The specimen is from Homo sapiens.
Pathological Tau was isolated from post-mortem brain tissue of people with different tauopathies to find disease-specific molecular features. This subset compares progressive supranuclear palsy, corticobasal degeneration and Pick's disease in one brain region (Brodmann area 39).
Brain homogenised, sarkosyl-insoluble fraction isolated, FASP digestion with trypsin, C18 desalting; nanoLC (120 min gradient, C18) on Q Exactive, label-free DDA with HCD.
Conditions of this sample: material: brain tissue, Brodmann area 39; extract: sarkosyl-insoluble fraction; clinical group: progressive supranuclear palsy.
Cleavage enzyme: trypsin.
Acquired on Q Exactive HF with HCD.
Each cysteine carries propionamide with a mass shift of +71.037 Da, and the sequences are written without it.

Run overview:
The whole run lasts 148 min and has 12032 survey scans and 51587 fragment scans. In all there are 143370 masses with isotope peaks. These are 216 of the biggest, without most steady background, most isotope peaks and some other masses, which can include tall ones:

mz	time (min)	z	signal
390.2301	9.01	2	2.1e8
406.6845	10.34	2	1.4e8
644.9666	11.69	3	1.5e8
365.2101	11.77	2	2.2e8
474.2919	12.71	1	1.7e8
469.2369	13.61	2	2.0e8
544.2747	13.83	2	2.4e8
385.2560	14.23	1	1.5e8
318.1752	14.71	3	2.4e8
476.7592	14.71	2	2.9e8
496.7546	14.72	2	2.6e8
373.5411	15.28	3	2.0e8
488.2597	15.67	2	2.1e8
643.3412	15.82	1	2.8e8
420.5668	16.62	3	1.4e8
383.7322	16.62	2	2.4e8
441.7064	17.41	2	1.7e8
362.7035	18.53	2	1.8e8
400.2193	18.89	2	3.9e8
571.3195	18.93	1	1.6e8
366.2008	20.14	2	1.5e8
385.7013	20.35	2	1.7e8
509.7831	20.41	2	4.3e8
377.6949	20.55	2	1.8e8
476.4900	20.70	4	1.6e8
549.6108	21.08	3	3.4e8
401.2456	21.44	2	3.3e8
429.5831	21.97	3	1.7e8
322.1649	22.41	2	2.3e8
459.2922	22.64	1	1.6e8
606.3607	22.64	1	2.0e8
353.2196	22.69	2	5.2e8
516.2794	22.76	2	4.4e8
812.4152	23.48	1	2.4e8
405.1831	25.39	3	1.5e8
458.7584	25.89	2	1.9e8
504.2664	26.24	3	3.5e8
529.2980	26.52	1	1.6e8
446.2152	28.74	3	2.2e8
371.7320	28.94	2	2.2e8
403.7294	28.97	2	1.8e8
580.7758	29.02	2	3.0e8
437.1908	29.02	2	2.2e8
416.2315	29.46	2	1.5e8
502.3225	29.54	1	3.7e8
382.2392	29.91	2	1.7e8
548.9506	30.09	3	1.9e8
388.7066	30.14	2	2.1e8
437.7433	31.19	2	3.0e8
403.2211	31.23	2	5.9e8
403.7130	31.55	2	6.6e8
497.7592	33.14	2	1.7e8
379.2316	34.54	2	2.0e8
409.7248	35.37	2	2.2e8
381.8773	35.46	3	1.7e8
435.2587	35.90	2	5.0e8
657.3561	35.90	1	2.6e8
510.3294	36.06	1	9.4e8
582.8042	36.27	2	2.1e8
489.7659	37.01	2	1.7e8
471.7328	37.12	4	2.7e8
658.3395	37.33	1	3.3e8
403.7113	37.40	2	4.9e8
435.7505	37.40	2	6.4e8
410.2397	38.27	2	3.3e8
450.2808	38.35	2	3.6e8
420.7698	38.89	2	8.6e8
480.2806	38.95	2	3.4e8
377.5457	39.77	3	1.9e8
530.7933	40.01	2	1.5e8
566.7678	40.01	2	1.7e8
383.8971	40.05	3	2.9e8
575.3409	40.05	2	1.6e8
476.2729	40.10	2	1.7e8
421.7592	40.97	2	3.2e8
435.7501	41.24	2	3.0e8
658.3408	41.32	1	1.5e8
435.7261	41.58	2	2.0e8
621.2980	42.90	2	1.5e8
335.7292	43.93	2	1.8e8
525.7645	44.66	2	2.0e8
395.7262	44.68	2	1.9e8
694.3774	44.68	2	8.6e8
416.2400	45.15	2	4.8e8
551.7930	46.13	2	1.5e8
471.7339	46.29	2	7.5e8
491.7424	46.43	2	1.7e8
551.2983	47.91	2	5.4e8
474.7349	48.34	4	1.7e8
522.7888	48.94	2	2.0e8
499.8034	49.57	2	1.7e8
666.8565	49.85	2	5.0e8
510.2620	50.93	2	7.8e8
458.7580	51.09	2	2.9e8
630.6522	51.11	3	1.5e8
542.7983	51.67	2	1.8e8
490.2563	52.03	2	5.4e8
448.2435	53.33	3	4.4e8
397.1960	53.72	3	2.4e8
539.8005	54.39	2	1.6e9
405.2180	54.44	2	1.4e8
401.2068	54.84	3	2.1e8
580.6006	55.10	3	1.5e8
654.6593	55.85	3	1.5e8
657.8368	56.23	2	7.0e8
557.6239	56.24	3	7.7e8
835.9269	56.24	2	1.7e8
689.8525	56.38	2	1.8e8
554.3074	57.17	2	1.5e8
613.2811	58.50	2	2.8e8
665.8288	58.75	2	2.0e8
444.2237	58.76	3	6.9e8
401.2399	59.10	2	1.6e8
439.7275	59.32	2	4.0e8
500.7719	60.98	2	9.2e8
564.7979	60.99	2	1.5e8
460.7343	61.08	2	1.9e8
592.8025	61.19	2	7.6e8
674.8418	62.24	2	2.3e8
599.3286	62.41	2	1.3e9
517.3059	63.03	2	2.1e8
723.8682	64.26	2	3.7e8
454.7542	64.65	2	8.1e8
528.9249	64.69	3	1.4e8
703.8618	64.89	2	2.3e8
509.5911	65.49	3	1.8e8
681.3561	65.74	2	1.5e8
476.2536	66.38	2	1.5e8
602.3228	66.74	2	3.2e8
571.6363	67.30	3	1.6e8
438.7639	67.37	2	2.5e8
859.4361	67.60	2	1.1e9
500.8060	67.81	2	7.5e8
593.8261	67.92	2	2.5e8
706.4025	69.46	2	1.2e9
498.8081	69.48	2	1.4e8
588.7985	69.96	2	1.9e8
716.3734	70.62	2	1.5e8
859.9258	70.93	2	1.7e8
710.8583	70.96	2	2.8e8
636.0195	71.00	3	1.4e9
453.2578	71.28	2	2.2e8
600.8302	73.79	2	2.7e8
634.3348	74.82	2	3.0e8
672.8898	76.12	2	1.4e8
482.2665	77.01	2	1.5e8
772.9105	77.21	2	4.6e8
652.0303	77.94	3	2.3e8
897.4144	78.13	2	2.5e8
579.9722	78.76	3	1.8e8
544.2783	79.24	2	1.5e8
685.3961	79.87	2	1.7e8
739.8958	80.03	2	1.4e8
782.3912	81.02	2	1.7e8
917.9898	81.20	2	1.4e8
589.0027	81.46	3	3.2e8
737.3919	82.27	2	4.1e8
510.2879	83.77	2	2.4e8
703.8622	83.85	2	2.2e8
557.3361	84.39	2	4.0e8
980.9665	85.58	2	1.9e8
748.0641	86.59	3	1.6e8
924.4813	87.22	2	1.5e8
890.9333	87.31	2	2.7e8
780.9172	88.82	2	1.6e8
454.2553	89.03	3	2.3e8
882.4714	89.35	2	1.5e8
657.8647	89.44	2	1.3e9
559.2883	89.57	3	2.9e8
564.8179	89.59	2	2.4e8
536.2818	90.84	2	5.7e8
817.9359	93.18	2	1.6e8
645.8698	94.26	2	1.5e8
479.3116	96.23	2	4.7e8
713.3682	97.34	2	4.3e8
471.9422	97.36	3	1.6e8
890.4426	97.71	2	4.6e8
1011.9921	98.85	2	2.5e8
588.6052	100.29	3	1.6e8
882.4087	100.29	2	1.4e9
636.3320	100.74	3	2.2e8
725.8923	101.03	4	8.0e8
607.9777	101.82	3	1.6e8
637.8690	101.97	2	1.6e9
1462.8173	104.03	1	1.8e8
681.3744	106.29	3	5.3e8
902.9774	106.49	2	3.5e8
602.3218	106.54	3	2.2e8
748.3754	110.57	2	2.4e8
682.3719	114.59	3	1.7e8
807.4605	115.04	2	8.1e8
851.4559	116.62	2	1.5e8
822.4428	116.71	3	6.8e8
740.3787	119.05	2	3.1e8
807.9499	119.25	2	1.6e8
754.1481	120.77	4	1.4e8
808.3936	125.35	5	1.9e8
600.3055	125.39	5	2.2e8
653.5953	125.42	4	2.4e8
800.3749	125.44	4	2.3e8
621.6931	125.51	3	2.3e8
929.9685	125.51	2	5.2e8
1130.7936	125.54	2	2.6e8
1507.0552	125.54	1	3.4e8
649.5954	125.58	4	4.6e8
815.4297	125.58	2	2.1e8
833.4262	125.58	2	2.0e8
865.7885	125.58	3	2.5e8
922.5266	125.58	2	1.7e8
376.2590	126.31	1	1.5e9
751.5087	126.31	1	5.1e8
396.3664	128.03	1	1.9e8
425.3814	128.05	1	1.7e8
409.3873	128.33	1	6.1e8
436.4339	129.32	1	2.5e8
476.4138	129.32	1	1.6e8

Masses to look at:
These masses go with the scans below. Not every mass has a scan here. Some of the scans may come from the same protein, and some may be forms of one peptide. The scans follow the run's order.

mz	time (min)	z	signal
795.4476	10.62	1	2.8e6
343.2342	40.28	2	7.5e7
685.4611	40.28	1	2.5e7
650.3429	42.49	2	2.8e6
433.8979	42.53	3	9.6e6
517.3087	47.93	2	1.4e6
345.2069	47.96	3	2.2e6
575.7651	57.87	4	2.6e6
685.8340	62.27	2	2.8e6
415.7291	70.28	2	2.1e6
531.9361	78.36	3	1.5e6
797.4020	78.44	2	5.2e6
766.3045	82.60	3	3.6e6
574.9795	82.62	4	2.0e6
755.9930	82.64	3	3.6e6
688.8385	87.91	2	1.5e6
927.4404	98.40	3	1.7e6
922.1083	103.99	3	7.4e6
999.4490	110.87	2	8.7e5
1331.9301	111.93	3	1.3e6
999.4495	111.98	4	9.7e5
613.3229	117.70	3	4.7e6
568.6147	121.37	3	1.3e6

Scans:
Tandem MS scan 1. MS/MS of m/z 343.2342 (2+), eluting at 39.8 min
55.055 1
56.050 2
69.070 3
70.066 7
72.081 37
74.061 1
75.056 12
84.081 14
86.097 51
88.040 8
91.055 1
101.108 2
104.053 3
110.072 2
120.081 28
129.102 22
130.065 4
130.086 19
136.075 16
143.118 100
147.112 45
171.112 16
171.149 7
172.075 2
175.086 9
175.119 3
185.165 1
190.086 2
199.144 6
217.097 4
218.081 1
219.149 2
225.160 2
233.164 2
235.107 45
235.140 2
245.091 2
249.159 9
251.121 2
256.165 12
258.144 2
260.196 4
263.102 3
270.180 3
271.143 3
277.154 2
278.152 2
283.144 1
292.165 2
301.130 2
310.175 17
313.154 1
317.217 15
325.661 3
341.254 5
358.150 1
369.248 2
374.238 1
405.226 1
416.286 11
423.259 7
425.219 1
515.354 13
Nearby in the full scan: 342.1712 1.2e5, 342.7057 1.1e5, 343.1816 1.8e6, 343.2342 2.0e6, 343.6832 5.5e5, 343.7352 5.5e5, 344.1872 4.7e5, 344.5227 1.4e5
Ranked matches:
#1 GIVVGIK: probable, 95%
Source protein: Fructose-bisphosphate aldolase C (ALDOC, P09972) (or a close relative)
Fragment matches: 147.112 (y_1), 260.196 (y_2), 317.217 (y_3), 416.286 (y_4), 515.354 (y_5), 171.112 (b_2), 270.180 (b_3), 369.248 (b_4), 129.102 (y_1-H2O), 130.086 (y_1-NH3), 143.118 (a_2), 341.254 (a_4), 171.149 (internal VV-CO), 199.144 (internal VV), 256.165 (internal VVG), 72.081 (Imm-V), 84.081 (Imm-K-NH3), 86.097 (Imm-L/I), 101.108 (Imm-K)

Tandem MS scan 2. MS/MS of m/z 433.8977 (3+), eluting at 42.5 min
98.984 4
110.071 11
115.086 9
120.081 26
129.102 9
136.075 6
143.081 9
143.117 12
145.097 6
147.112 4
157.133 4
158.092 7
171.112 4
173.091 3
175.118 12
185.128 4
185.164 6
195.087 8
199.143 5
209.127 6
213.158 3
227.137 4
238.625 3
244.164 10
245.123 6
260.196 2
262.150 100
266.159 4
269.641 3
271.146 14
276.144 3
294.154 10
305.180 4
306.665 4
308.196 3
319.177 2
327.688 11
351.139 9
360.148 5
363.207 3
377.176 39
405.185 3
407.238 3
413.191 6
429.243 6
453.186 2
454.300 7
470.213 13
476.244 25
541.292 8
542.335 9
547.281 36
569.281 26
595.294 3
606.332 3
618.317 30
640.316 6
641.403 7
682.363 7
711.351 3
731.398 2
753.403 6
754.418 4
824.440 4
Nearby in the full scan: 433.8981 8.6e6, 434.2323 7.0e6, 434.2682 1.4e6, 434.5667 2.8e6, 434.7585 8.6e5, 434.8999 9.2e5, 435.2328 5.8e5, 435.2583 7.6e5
Ranked matches:
#1 FQHGVIAAVDSR: secure, 99%
Source protein: Proteasome subunit beta type-8 (PSMB8, P28062)
Fragment matches: 175.118 (y_1), 262.150 (y_2), 377.176 (y_3), 476.244 (y_4), 238.625 (y_4(2+)), 547.281 (y_5), 618.317 (y_6), 731.398 (y_7), 413.191 (b_3), 470.213 (b_4), 569.281 (b_5), 682.363 (b_6), 753.403 (b_7), 824.440 (b_8), 158.092 (y_1-NH3), 245.123 (y_2-NH3), 360.148 (y_3-NH3), 453.186 (b_4-NH3), 115.086 (internal AA-CO), 143.081 (internal AA), 143.117 (internal AV-CO), 157.133 (internal IA-CO), 171.112 (internal AV), 185.128 (internal IA), 185.164 (internal VI-CO), 195.087 (internal HG), 213.158 (internal VI), 294.154 (internal HGV), 407.238 (internal HGVI), 110.071 (Imm-H), 120.081 (Imm-F)

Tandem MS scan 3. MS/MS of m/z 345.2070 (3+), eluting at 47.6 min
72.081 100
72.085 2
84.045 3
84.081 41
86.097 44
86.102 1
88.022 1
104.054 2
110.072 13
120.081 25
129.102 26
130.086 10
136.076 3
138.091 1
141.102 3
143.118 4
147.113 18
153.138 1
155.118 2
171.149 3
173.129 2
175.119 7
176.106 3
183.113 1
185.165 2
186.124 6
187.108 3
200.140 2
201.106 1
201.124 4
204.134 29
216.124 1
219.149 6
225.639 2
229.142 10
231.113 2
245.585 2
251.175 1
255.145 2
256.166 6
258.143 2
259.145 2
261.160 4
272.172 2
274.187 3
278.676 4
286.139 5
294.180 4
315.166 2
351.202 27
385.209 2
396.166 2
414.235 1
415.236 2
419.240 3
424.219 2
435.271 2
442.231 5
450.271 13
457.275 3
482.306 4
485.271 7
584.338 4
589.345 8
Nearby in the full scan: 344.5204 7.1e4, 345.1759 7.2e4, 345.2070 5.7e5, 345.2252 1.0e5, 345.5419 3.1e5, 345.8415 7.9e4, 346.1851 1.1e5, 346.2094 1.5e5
Ranked matches:
#1 AKDGLVVFGK: secure, 99%
Source protein: Secernin-1 (SCRN1, Q12765)
Fragment matches: 147.113 (y_1), 204.134 (y_2), 351.202 (y_3), 176.106 (y_3(2+)), 450.271 (y_4), 225.639 (y_4(2+)), 200.140 (b_2), 315.166 (b_3), 485.271 (b_5), 584.338 (b_6), 129.102 (y_1-H2O), 130.086 (y_1-NH3), 186.124 (y_2-H2O), 187.108 (y_2-NH3), 183.113 (b_2-NH3), 457.275 (a_5), 286.139 (internal DGL), 385.209 (internal DGLV), 414.235 (internal KDGL), 72.081 (Imm-V), 84.081 (Imm-K-NH3), 86.097 (Imm-L/I), 120.081 (Imm-F)

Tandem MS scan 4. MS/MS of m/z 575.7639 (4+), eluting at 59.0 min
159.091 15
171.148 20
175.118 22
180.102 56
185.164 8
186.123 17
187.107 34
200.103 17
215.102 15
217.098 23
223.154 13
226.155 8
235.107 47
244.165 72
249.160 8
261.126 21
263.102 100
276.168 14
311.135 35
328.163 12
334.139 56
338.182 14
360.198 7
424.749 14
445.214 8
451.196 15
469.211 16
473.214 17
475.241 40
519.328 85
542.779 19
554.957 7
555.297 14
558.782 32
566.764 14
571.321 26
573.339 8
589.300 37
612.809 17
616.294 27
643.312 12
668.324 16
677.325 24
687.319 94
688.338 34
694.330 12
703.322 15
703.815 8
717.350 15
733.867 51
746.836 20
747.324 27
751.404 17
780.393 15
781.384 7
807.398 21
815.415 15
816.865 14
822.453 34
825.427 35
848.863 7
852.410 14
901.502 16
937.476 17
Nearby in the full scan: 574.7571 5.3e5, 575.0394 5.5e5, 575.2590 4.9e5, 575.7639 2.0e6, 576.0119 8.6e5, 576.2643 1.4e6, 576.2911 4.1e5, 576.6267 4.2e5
Ranked matches:
#1 QAQYLGM(+15.99)SCDGPFKPDHYR: secure, 99%
Source protein: Adenosylhomocysteinase (AHCY, P23526)
Fragment matches: 175.118 (y_1), 338.182 (y_2), 475.241 (y_3), 687.319 (y_5), 815.415 (y_6), 558.782 (y_9(2+)), 616.294 (y_10(2+)), 703.322 (y_11(2+)), 469.211 (y_11(3+)), 746.836 (y_12(2+)), 848.863 (y_14(2+)), 200.103 (b_2), 328.163 (b_3), 816.865 (y_14-CH4SO(2+)), 311.135 (b_3-NH3), 473.214 (b_4-H2O), 643.312 (b_6-H2O)

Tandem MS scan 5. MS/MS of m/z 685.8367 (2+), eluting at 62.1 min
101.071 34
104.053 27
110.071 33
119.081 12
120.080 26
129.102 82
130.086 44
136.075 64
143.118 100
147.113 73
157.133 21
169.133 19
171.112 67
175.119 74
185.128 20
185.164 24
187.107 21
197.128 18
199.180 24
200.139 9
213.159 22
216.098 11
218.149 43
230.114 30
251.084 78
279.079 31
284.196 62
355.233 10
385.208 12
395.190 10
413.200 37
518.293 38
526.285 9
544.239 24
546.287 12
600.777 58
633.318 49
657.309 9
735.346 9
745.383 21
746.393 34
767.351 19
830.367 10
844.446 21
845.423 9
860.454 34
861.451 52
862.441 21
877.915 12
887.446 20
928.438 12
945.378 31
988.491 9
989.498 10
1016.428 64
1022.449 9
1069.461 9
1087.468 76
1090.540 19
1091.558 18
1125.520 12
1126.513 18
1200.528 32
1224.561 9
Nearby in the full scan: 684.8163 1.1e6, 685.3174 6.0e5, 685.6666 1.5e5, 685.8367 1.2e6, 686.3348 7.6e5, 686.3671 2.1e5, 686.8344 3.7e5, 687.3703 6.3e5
Ranked matches:
#1 GILAADESVGSMAK and a sodium ion in place of a proton (+21.982 Da), position not fixed by the fragments: uncertain, 40%
#2 other: uncertain, 60%
Source protein: Fructose-bisphosphate aldolase C (ALDOC, P09972), if the peptide is right
Fragment matches: 147.113 (y_1), 218.149 (y_2), 1016.428 (y_10), 1087.468 (y_11), 544.239 (y_11(2+)), 600.777 (y_12(2+)), 171.112 (b_2), 284.196 (b_3), 355.233 (b_4), 1224.561 (b_13), 129.102 (y_1-H2O), 130.086 (y_1-NH3), 200.139 (y_2-H2O), 1069.461 (y_11-H2O), 143.118 (a_2), 104.053 (Imm-M)

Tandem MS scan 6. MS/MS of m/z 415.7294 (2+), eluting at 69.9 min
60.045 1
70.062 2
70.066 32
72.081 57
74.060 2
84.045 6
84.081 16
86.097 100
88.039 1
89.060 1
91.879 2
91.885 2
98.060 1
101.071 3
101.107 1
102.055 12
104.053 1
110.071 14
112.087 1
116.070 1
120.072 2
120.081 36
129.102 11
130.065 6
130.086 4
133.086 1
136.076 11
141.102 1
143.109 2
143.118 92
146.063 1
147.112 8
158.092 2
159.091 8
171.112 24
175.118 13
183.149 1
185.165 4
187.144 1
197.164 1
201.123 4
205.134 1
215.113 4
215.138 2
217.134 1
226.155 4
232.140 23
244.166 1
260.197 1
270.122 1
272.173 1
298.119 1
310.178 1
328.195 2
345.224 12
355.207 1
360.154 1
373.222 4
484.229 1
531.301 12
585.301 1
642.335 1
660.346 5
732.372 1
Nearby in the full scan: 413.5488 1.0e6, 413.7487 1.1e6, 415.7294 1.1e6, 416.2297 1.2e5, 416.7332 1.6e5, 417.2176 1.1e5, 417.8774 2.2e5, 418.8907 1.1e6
Ranked matches:
#1 GLEWLGR: uncertain, 50%
#2 GLEWIGR: uncertain, 50%
The sequence fits with Ile and with Leu.
Source protein: Immunoglobulin heavy variable 6-1 (IGHV6-1, A0A0B4J1U7) (or a close relative)
Fragment matches, taking the likeliest candidate: 175.118 (y_1), 232.140 (y_2), 345.224 (y_3), 531.301 (y_4), 660.346 (y_5), 171.112 (b_2), 158.092 (y_1-NH3), 215.113 (y_2-NH3), 328.195 (y_3-NH3), 642.335 (y_5-H2O), 143.118 (a_2), 84.045 (Imm-E-H2O), 86.097 (Imm-L/I), 102.055 (Imm-E), 112.087 (Imm-R-NH3), 159.091 (Imm-W)

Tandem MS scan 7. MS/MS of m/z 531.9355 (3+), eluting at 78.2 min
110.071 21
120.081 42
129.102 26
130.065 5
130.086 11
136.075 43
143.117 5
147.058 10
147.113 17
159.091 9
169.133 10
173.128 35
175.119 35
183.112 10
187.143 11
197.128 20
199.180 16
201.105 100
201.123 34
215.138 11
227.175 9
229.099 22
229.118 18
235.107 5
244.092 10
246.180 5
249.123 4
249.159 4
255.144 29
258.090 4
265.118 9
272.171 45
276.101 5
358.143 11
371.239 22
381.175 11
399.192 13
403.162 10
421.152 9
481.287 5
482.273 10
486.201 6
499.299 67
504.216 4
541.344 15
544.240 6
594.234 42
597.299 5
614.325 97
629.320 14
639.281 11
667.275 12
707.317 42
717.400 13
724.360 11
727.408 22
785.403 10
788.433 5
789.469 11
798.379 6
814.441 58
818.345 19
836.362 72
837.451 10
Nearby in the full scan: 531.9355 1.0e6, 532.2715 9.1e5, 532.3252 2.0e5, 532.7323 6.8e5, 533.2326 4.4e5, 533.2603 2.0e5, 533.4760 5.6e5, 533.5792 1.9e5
Ranked matches:
#1 VECTYISIDQVPR: secure, 99%
Source protein: Secernin-1 (SCRN1, Q12765)
Fragment matches: 175.119 (y_1), 272.171 (y_2), 371.239 (y_3), 499.299 (y_4), 614.325 (y_5), 727.408 (y_6), 814.441 (y_7), 229.118 (b_2), 403.162 (b_3), 504.216 (b_4), 667.275 (b_5), 255.144 (y_2-NH3), 481.287 (y_4-H2O), 482.273 (y_4-NH3), 597.299 (y_5-NH3), 486.201 (b_4-H2O), 201.123 (a_2), 639.281 (a_5), 169.133 (internal VP-CO), 197.128 (internal VP), 244.092 (internal DQ), 258.090 (internal CT-H2O), 265.118 (internal TY), 276.101 (internal CT), 136.075 (Imm-Y)

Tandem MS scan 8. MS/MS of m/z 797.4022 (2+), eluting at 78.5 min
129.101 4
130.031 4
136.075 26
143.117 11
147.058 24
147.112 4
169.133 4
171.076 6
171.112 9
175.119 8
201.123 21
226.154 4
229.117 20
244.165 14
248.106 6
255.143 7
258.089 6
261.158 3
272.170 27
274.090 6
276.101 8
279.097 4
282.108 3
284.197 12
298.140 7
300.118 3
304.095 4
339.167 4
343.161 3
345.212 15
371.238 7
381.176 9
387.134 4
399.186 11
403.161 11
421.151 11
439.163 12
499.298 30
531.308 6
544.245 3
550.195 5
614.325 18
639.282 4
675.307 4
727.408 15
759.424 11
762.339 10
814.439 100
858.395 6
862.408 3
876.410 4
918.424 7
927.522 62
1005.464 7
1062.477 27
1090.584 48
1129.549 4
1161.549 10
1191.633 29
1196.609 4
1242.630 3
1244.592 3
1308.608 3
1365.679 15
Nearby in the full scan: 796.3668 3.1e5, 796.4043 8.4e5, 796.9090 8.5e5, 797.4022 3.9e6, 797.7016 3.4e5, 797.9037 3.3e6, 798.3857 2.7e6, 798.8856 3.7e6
Same neutral mass as scan 7, at another charge and at about the same time. Shared peaks include scan 7's b_3, y_1, y_2, y_3, y_4, y_5, y_6 and y_7.
Ranked matches:
#1 VECTYISIDQVPR: secure, 99%
Source protein: Secernin-1 (SCRN1, Q12765)
Fragment matches: 175.119 (y_1), 272.170 (y_2), 371.238 (y_3), 499.298 (y_4), 614.325 (y_5), 727.408 (y_6), 814.439 (y_7), 927.522 (y_8), 1090.584 (y_9), 1191.633 (y_10), 1365.679 (y_11), 229.117 (b_2), 403.161 (b_3), 255.143 (y_2-NH3), 762.339 (b_6-H2O), 201.123 (a_2), 248.106 (internal CT-CO), 258.089 (internal CT-H2O), 276.101 (internal CT), 304.095 (internal EC), 343.161 (internal DQV), 421.151 (internal CTY-H2O), 439.163 (internal CTY), 136.075 (Imm-Y)

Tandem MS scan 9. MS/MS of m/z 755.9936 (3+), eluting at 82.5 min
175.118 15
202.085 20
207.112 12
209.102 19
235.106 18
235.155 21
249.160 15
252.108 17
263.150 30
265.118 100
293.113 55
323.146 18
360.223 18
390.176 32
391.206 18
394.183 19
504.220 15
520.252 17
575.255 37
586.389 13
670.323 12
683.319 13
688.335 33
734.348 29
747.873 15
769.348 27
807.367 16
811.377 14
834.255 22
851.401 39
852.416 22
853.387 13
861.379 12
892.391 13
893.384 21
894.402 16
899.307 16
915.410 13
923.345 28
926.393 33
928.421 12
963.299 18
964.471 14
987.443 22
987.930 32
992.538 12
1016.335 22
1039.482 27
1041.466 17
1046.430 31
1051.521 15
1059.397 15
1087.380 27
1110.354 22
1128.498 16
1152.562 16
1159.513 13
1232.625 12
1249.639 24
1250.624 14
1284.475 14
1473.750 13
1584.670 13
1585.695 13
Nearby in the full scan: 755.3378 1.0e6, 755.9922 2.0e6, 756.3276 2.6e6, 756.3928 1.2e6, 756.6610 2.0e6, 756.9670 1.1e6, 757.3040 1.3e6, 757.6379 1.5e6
Ranked matches:
#1 YEGSGEDGGAAAQSLYIANHAY plus a sodium ion in place of a proton (+21.982 Da), site not determined: probable, 90%
Source protein: Fructose-bisphosphate aldolase C (ALDOC, P09972)
Fragment matches: 390.176 (y_3), 504.220 (y_4), 575.255 (y_5), 688.335 (y_6), 851.401 (y_7), 964.471 (y_8), 1051.521 (y_9), 1250.624 (y_11), 811.377 (y_16(2+)), 915.410 (y_18(2+)), 987.443 (y_20(2+)), 293.113 (b_2), 1087.380 (b_12), 235.106 (y_2-H2O), 1232.625 (y_11-H2O), 1284.475 (b_14-H2O), 265.118 (a_2), 1059.397 (a_12), 323.146 (internal ANH), 394.183 (internal ANHA)

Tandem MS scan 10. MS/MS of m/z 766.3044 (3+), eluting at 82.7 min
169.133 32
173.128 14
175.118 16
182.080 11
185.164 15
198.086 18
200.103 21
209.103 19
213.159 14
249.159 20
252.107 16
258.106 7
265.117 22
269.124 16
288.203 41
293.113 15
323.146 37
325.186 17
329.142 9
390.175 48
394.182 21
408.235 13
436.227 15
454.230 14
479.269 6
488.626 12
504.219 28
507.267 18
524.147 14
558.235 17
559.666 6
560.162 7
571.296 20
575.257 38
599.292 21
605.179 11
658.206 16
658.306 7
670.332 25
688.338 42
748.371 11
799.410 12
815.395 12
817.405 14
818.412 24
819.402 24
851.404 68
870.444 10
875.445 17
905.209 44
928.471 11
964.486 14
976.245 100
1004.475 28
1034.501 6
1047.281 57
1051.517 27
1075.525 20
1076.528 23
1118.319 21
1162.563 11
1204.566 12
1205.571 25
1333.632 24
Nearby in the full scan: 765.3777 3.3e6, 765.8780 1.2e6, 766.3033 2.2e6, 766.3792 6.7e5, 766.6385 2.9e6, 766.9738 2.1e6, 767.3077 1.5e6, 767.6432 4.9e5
Compared with scan 9, the neutral mass is about 30.93 Da heavier. Recurring here: that scan's y_3, y_4, y_5, y_6, y_7, y_8 and y_9. Moved by the same mass: scan 9's b_12 to 1118.319.
Ranked matches:
#1 YEGSGEDGGAAAQSLYIANHAY + an iron(III) ion in place of three protons (+52.911 Da) (site open): probable, 90%
Source protein: Fructose-bisphosphate aldolase C (ALDOC, P09972)
Fragment matches: 182.080 (y_1), 390.175 (y_3), 504.219 (y_4), 575.257 (y_5), 688.338 (y_6), 851.404 (y_7), 964.486 (y_8), 1051.517 (y_9), 905.209 (b_9), 976.245 (b_10), 1047.281 (b_11), 1118.319 (b_12), 200.103 (internal GAA), 323.146 (internal ANH), 394.182 (internal ANHA), 436.227 (internal IANH)

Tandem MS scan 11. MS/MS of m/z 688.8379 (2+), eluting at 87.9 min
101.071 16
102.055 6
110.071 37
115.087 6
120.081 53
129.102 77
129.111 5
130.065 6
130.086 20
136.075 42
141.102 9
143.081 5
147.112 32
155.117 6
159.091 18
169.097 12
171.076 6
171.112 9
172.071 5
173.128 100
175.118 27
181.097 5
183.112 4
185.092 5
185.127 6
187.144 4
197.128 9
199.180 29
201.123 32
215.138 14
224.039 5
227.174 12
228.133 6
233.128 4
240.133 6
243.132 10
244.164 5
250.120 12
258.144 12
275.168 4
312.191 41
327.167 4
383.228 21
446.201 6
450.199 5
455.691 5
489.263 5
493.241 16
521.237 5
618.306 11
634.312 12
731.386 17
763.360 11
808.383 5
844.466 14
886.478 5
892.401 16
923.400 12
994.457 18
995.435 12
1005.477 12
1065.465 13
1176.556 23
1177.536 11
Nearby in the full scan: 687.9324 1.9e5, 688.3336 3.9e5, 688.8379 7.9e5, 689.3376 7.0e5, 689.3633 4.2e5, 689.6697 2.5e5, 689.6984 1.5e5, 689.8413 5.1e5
Ranked matches:
#1 (+27.99)-GILAADESVGSMAK: outside chance, 35%
#2 other: favoured, 65%
Source protein: Fructose-bisphosphate aldolase C (ALDOC, P09972), if the peptide is right
Fragment matches: 147.112 (y_1), 493.241 (y_5), 808.383 (y_8), 923.400 (y_9), 994.457 (y_10), 312.191 (b_3), 383.228 (b_4), 129.102 (y_1-H2O), 130.086 (y_1-NH3), 201.123 (y_2-NH3), 181.097 (b_2-H2O), 171.112 (a_2), 102.055 (Imm-E)

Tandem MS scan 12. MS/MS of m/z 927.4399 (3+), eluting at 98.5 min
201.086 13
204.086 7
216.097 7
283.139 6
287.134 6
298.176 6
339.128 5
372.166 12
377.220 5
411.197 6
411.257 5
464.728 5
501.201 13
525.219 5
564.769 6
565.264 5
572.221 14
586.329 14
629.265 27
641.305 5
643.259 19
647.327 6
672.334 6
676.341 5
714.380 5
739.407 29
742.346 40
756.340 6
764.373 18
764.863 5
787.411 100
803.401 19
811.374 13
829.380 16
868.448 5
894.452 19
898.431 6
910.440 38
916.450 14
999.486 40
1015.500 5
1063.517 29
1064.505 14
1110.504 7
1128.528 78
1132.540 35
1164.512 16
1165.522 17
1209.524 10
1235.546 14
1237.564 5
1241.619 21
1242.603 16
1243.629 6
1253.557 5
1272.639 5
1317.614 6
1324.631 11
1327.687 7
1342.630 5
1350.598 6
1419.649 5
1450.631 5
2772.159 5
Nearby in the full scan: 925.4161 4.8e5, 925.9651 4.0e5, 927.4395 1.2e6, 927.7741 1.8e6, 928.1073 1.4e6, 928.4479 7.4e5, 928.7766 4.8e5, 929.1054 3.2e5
Ranked matches:
#1 AYHEQLSVAEITNACFEPANQM(+15.99)VK: secure, 98%
Source protein: Tubulin alpha-1B chain (TUBA1B, P68363) (or a close relative)
Fragment matches: 803.401 (y_7), 1253.557 (y_10), 372.166 (b_3), 501.201 (b_4), 629.265 (b_5), 742.346 (b_6), 829.380 (b_7), 464.728 (b_8(2+)), 999.486 (b_9), 1128.528 (b_10), 564.769 (b_10(2+)), 1241.619 (b_11), 764.373 (b_14(2+)), 1317.614 (b_23(2+)), 739.407 (y_7-CH4SO), 868.448 (y_8-CH4SO), 1235.546 (y_10-H2O), 811.374 (b_7-H2O), 910.440 (b_8-H2O), 1110.504 (b_10-H2O), 1324.631 (b_12-H2O), 1064.505 (b_19-H2O(2+)), 201.086 (internal AE), 216.097 (internal TN), 283.139 (internal PAN), 287.134 (internal TNA), 411.197 (internal PANQ)

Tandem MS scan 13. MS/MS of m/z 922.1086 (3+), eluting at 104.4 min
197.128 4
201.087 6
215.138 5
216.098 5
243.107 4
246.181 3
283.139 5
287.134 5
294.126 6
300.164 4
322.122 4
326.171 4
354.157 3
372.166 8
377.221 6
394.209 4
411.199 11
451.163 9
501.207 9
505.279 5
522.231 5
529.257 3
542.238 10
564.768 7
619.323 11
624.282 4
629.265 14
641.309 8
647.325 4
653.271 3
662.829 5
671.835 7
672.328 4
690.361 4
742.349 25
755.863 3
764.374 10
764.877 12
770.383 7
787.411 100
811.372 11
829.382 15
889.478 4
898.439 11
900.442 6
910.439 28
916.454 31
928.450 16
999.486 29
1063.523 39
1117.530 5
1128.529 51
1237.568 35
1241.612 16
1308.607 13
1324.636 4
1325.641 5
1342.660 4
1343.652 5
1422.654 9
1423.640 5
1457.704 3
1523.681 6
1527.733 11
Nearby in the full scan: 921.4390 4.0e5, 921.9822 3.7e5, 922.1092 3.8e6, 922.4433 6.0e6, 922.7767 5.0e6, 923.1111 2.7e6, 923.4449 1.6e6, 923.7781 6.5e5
Against scan 12, this peptide measures about 15.99 Da lighter. Recurring here: that scan's b_5, b_6, b_7, b_9, b_10, b_10(2+), b_11 and b_14(2+). Shifted by that mass: scan 12's y_7 to 787.411, y_10 to 1237.568.
Ranked matches:
#1 AYHEQLSVAEITNACFEPANQMVK: secure, 99%
Source protein: Tubulin alpha-1B chain (TUBA1B, P68363) (or a close relative)
Fragment matches: 246.181 (y_2), 377.221 (y_3), 505.279 (y_4), 619.323 (y_5), 690.361 (y_6), 787.411 (y_7), 394.209 (y_7(2+)), 916.454 (y_8), 1063.523 (y_9), 1237.568 (y_10), 1308.607 (y_11), 1422.654 (y_12), 372.166 (b_3), 501.207 (b_4), 629.265 (b_5), 742.349 (b_6), 829.382 (b_7), 928.450 (b_8), 999.486 (b_9), 1128.529 (b_10), 564.768 (b_10(2+)), 1241.612 (b_11), 1342.660 (b_12), 671.835 (b_12(2+)), 1527.733 (b_14), 764.374 (b_14(2+)), 770.383 (y_7-NH3), 898.439 (y_8-H2O), 354.157 (b_3-H2O), 811.372 (b_7-H2O), 910.439 (b_8-H2O), 1325.641 (b_12-NH3), 662.829 (b_12-H2O(2+)), 755.863 (b_14-NH3(2+)), 197.128 (internal IT-H2O), 201.087 (internal AE), 215.138 (internal IT), 216.098 (internal TN), 243.107 (internal NQ), 283.139 (internal PAN), 287.134 (internal TNA), 294.126 (internal CF-CO), 322.122 (internal CF), 411.199 (internal PANQ), 451.163 (internal CFE), 542.238 (internal PANQM), 641.309 (internal PANQMV), 764.877 (b_14(2+) 13C)

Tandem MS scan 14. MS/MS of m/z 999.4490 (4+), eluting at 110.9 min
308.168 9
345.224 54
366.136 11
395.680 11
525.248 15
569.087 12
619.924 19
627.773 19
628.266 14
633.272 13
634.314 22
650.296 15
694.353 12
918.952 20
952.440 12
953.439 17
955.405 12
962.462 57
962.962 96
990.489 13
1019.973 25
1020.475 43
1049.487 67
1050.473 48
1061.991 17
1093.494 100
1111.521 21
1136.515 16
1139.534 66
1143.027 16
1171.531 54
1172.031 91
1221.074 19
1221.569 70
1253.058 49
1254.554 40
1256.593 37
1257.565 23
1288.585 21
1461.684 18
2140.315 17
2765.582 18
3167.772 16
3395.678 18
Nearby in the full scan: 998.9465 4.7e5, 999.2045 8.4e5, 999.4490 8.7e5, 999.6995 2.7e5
Ranked matches:
#1 LSGNMFSTGSGNTYAYGVM(+15.99)DSGYRPNLSPEEAYDLGR selected as M+2: probable, 85%
#2 other: outside chance, 15%
Source protein: Proteasome subunit beta type-8 (PSMB8, P28062)
Fragment matches: 345.224 (y_3), 694.353 (y_6), 952.440 (y_8), 1049.487 (y_9), 525.248 (y_9(2+)), 1136.515 (y_10), 918.952 (y_16(2+)), 962.462 (y_17(2+)), 1019.973 (y_18(2+)), 1093.494 (y_19(2+)), 1143.027 (y_20(2+)), 1171.531 (y_21(2+)), 1253.058 (y_22(2+)), 1288.585 (y_23(2+)), 650.296 (b_6), 1254.554 (b_13), 1139.534 (y_21-CH4SO(2+)), 1221.074 (y_22-CH4SO(2+)), 1256.593 (y_23-CH4SO(2+)), 633.272 (b_6-NH3), 953.439 (y_8 13C), 962.962 (y_17(2+) 13C), 1020.475 (y_18(2+) 13C), 1172.031 (y_21(2+) 13C), 1221.569 (y_22-CH4SO(2+) 13C)

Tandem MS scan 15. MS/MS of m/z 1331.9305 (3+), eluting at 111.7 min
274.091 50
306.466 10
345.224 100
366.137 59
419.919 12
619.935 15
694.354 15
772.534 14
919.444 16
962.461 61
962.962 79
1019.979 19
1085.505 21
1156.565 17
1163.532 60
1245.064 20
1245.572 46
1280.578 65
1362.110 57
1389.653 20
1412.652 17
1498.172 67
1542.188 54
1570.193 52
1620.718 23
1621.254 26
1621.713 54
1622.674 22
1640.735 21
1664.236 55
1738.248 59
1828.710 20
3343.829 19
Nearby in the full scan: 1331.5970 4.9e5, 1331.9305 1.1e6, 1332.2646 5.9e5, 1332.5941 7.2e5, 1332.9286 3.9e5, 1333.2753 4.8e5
Ranked matches:
#1 LSGNM(+15.99)FSTGSGNTYAYGVMDSGYRPNLSPEEAYDLGR selected as M+1: probable, 85%
#2 LSGN(+0.98)M(+15.99)FSTGSGNTYAYGVMDSGYRPNLSPEEAYDLGR: outside chance, 5%
Deamidation and a 13C precursor both add about 1 Da.
Source protein: Proteasome subunit beta type-8 (PSMB8, P28062)
Fragment matches, taking the likeliest candidate: 345.224 (y_3), 694.354 (y_6), 962.461 (y_17(2+)), 1019.979 (y_18(2+)), 1085.505 (y_19(2+)), 1163.532 (y_21(2+)), 1245.064 (y_22(2+)), 1280.578 (y_23(2+)), 1362.110 (y_24(2+)), 1412.652 (y_25(2+)), 1498.172 (y_27(2+)), 1570.193 (y_29(2+)), 1620.718 (y_30(2+)), 1664.236 (y_31(2+)), 962.962 (y_17(2+) 13C), 1245.572 (y_22(2+) 13C)

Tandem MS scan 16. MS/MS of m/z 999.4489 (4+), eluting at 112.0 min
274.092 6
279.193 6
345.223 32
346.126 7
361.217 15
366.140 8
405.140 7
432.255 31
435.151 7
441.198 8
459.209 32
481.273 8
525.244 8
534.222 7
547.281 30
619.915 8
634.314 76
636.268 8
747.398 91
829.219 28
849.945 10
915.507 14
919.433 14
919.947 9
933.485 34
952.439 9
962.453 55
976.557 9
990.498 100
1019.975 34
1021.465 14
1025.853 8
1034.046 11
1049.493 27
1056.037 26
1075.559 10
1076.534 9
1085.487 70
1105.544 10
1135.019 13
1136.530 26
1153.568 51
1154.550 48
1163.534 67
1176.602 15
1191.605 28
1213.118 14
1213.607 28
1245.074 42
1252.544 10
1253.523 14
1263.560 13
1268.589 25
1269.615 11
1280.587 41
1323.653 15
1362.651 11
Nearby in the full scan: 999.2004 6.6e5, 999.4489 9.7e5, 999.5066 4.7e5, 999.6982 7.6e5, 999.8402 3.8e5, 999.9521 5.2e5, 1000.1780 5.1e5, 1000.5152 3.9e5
Ranked matches:
#1 LSGNM(+15.99)FSTGSGNTYAYGVMDSGYRPNLSPEEAYDLGR selected as M+2: favoured, 65%
#2 LSGN(+0.98)M(+15.99)FSTGSGNTYAYGVMDSGYRPNLSPEEAYDLGR selected as M+1: outside chance, 15%
#3 LSGNM(+15.99)FSTGSGN(+0.98)TYAYGVMDSGYRPNLSPEEAYDLGR selected as M+1: outside chance, 10%
Deamidation and a 13C precursor both add about 1 Da.
Source protein: Proteasome subunit beta type-8 (PSMB8, P28062)
Fragment matches, taking the likeliest candidate: 345.223 (y_3), 952.439 (y_8), 1049.493 (y_9), 525.244 (y_9(2+)), 1136.530 (y_10), 962.453 (y_17(2+)), 1019.975 (y_18(2+)), 1085.487 (y_19(2+)), 1135.019 (y_20(2+)), 1163.534 (y_21(2+)), 1245.074 (y_22(2+)), 1280.587 (y_23(2+)), 1154.550 (y_21-H2O(2+)), 1252.544 (b_13-H2O), 1253.523 (b_13-NH3)

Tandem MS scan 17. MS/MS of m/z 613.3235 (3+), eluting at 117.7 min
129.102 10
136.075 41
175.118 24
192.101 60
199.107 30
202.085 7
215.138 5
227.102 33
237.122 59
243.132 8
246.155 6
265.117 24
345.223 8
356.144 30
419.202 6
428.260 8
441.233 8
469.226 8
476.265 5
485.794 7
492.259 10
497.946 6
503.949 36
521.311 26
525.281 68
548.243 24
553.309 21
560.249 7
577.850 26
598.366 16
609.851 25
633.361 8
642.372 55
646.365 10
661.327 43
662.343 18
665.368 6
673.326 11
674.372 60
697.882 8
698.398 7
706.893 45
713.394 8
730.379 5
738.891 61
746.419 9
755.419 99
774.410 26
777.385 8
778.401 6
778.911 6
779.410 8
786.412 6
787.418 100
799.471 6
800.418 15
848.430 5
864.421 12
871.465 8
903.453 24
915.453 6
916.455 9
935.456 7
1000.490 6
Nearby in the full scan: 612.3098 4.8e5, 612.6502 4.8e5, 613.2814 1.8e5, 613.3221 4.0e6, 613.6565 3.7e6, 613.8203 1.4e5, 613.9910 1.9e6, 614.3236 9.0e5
Ranked matches:
#1 YTPEEIAM(+15.99)ATVTALRR: probable, 90%
Source protein: Fructose-bisphosphate aldolase C (ALDOC, P09972)
Fragment matches: 175.118 (y_1), 553.309 (y_10(2+)), 609.851 (y_11(2+)), 674.372 (y_12(2+)), 738.891 (y_13(2+)), 787.418 (y_14(2+)), 525.281 (y_14(3+)), 265.117 (b_2), 799.471 (y_7-NH3), 521.311 (y_10-CH4SO(2+)), 577.850 (y_11-CH4SO(2+)), 642.372 (y_12-CH4SO(2+)), 665.368 (y_12-H2O(2+)), 706.893 (y_13-CH4SO(2+)), 730.379 (y_13-NH3(2+)), 755.419 (y_14-CH4SO(2+)), 778.911 (y_14-NH3(2+)), 237.122 (a_2), 356.144 (internal PEE), 469.226 (internal PEEI), 136.075 (Imm-Y), 779.410 (y_14-NH3(2+) 13C)

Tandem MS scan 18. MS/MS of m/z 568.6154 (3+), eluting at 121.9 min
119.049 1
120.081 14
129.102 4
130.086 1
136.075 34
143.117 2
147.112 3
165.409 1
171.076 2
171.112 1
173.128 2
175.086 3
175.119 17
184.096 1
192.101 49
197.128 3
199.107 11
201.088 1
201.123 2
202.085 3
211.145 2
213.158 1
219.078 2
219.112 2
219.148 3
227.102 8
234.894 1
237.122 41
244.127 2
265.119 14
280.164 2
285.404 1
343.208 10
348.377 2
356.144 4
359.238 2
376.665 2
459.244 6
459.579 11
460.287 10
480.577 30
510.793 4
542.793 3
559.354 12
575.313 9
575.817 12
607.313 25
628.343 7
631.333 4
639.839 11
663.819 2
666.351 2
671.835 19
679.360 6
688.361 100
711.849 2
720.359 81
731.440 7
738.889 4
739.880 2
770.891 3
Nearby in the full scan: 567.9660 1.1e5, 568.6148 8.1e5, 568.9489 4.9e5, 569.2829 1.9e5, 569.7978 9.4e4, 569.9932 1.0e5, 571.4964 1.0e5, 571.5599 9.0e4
Against scan 17, this peptide measures about 134.12 Da lighter. Shared peaks include that scan's b_2 and y_1. Shifted by that mass, divided by the ion's charge: scan 17's y_12(2+) to 607.313 (y_11(2+) here), y_13(2+) to 671.835 (y_12(2+) here), y_14(2+) to 720.359 (y_13(2+) here), y_14(3+) to 480.577 (y_13(3+) here).
Ranked matches:
#1 YTPEEIAM(+15.99)ATVTALR plus a sodium ion in place of a proton (+21.982 Da), site not determined: probable, 90%
Source protein: Fructose-bisphosphate aldolase C (ALDOC, P09972)
Fragment matches: 175.119 (y_1), 359.238 (y_3), 460.287 (y_4), 559.354 (y_5), 731.440 (y_7), 607.313 (y_11(2+)), 671.835 (y_12(2+)), 720.359 (y_13(2+)), 480.577 (y_13(3+)), 770.891 (y_14(2+)), 265.119 (b_2), 575.313 (y_11-CH4SO(2+)), 639.839 (y_12-CH4SO(2+)), 688.361 (y_13-CH4SO(2+)), 711.849 (y_13-NH3(2+)), 738.889 (y_14-CH4SO(2+)), 237.122 (a_2), 171.112 (internal TP-CO), 173.128 (internal TV-CO), 199.107 (internal TP), 201.123 (internal TV), 219.078 (internal AM(+15.99)), 227.102 (internal PE), 136.075 (Imm-Y), 575.817 (y_11-CH4SO(2+) 13C)

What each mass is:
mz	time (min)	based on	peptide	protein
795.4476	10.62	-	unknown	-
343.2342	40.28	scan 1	GIVVGIK	ALDOC (or a close relative)
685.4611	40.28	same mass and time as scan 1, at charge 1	GIVVGIK	ALDOC (or a close relative)
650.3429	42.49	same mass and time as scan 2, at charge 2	FQHGVIAAVDSR	PSMB8
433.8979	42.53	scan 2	FQHGVIAAVDSR	PSMB8
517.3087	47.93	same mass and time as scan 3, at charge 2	AKDGLVVFGK	SCRN1
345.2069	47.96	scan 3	AKDGLVVFGK	SCRN1
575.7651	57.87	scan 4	QAQYLGM(+15.99)SCDGPFKPDHYR	AHCY
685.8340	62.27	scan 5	GILAADESVGSMAK and a sodium ion in place of a proton (+21.982 Da), position not fixed by the fragments (only a guess)	ALDOC, if the peptide is right
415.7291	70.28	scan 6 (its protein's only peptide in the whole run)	GLEWLGR (I or L uncertain)	IGHV6-1 (or a close relative) (rests on one peptide)
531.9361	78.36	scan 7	VECTYISIDQVPR	SCRN1
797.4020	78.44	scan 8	VECTYISIDQVPR	SCRN1
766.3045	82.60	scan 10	YEGSGEDGGAAAQSLYIANHAY and an iron(III) ion in place of three protons (+52.911 Da), position not fixed by the fragments	ALDOC
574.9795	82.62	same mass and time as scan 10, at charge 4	YEGSGEDGGAAAQSLYIANHAY + an iron(III) ion in place of three protons (+52.911 Da) (site open)	ALDOC
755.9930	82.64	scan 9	YEGSGEDGGAAAQSLYIANHAY + a sodium ion in place of a proton (+21.982 Da) (site open)	ALDOC
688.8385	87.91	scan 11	(+27.99)-GILAADESVGSMAK (only a guess)	ALDOC, if the peptide is right
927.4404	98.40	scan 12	AYHEQLSVAEITNACFEPANQM(+15.99)VK	TUBA1B (or a close relative)
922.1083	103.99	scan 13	AYHEQLSVAEITNACFEPANQMVK	TUBA1B (or a close relative)
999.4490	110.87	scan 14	LSGNMFSTGSGNTYAYGVM(+15.99)DSGYRPNLSPEEAYDLGR selected as M+2	PSMB8
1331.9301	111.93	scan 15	LSGNM(+15.99)FSTGSGNTYAYGVMDSGYRPNLSPEEAYDLGR selected as M+1	PSMB8
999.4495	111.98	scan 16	LSGNM(+15.99)FSTGSGNTYAYGVMDSGYRPNLSPEEAYDLGR selected as M+2 (uncertain)	PSMB8
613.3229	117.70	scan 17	YTPEEIAM(+15.99)ATVTALRR	ALDOC
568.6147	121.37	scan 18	YTPEEIAM(+15.99)ATVTALR with a sodium ion in place of a proton (+21.982 Da); the site is not settled	ALDOC

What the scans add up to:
- Scans 1, 9, 10, 17 and 18: 4 peptides of Fructose-bisphosphate aldolase C (ALDOC, P09972). These scans cover residues 102-108, 244-259 and 343-364 of its 364 residues. 1 of the peptides could also come from a close relative. Scans 5 and 11 may belong here too.
- Scans 2, 14, 15 and 16: 2 peptides of Proteasome subunit beta type-8 (PSMB8, P28062). These scans cover residues 80-91 and 193-229 of its 276 residues.
- Scans 3, 7 and 8: 2 peptides of Secernin-1 (SCRN1, Q12765). These scans cover residues 17-26 and 52-64 of its 414 residues.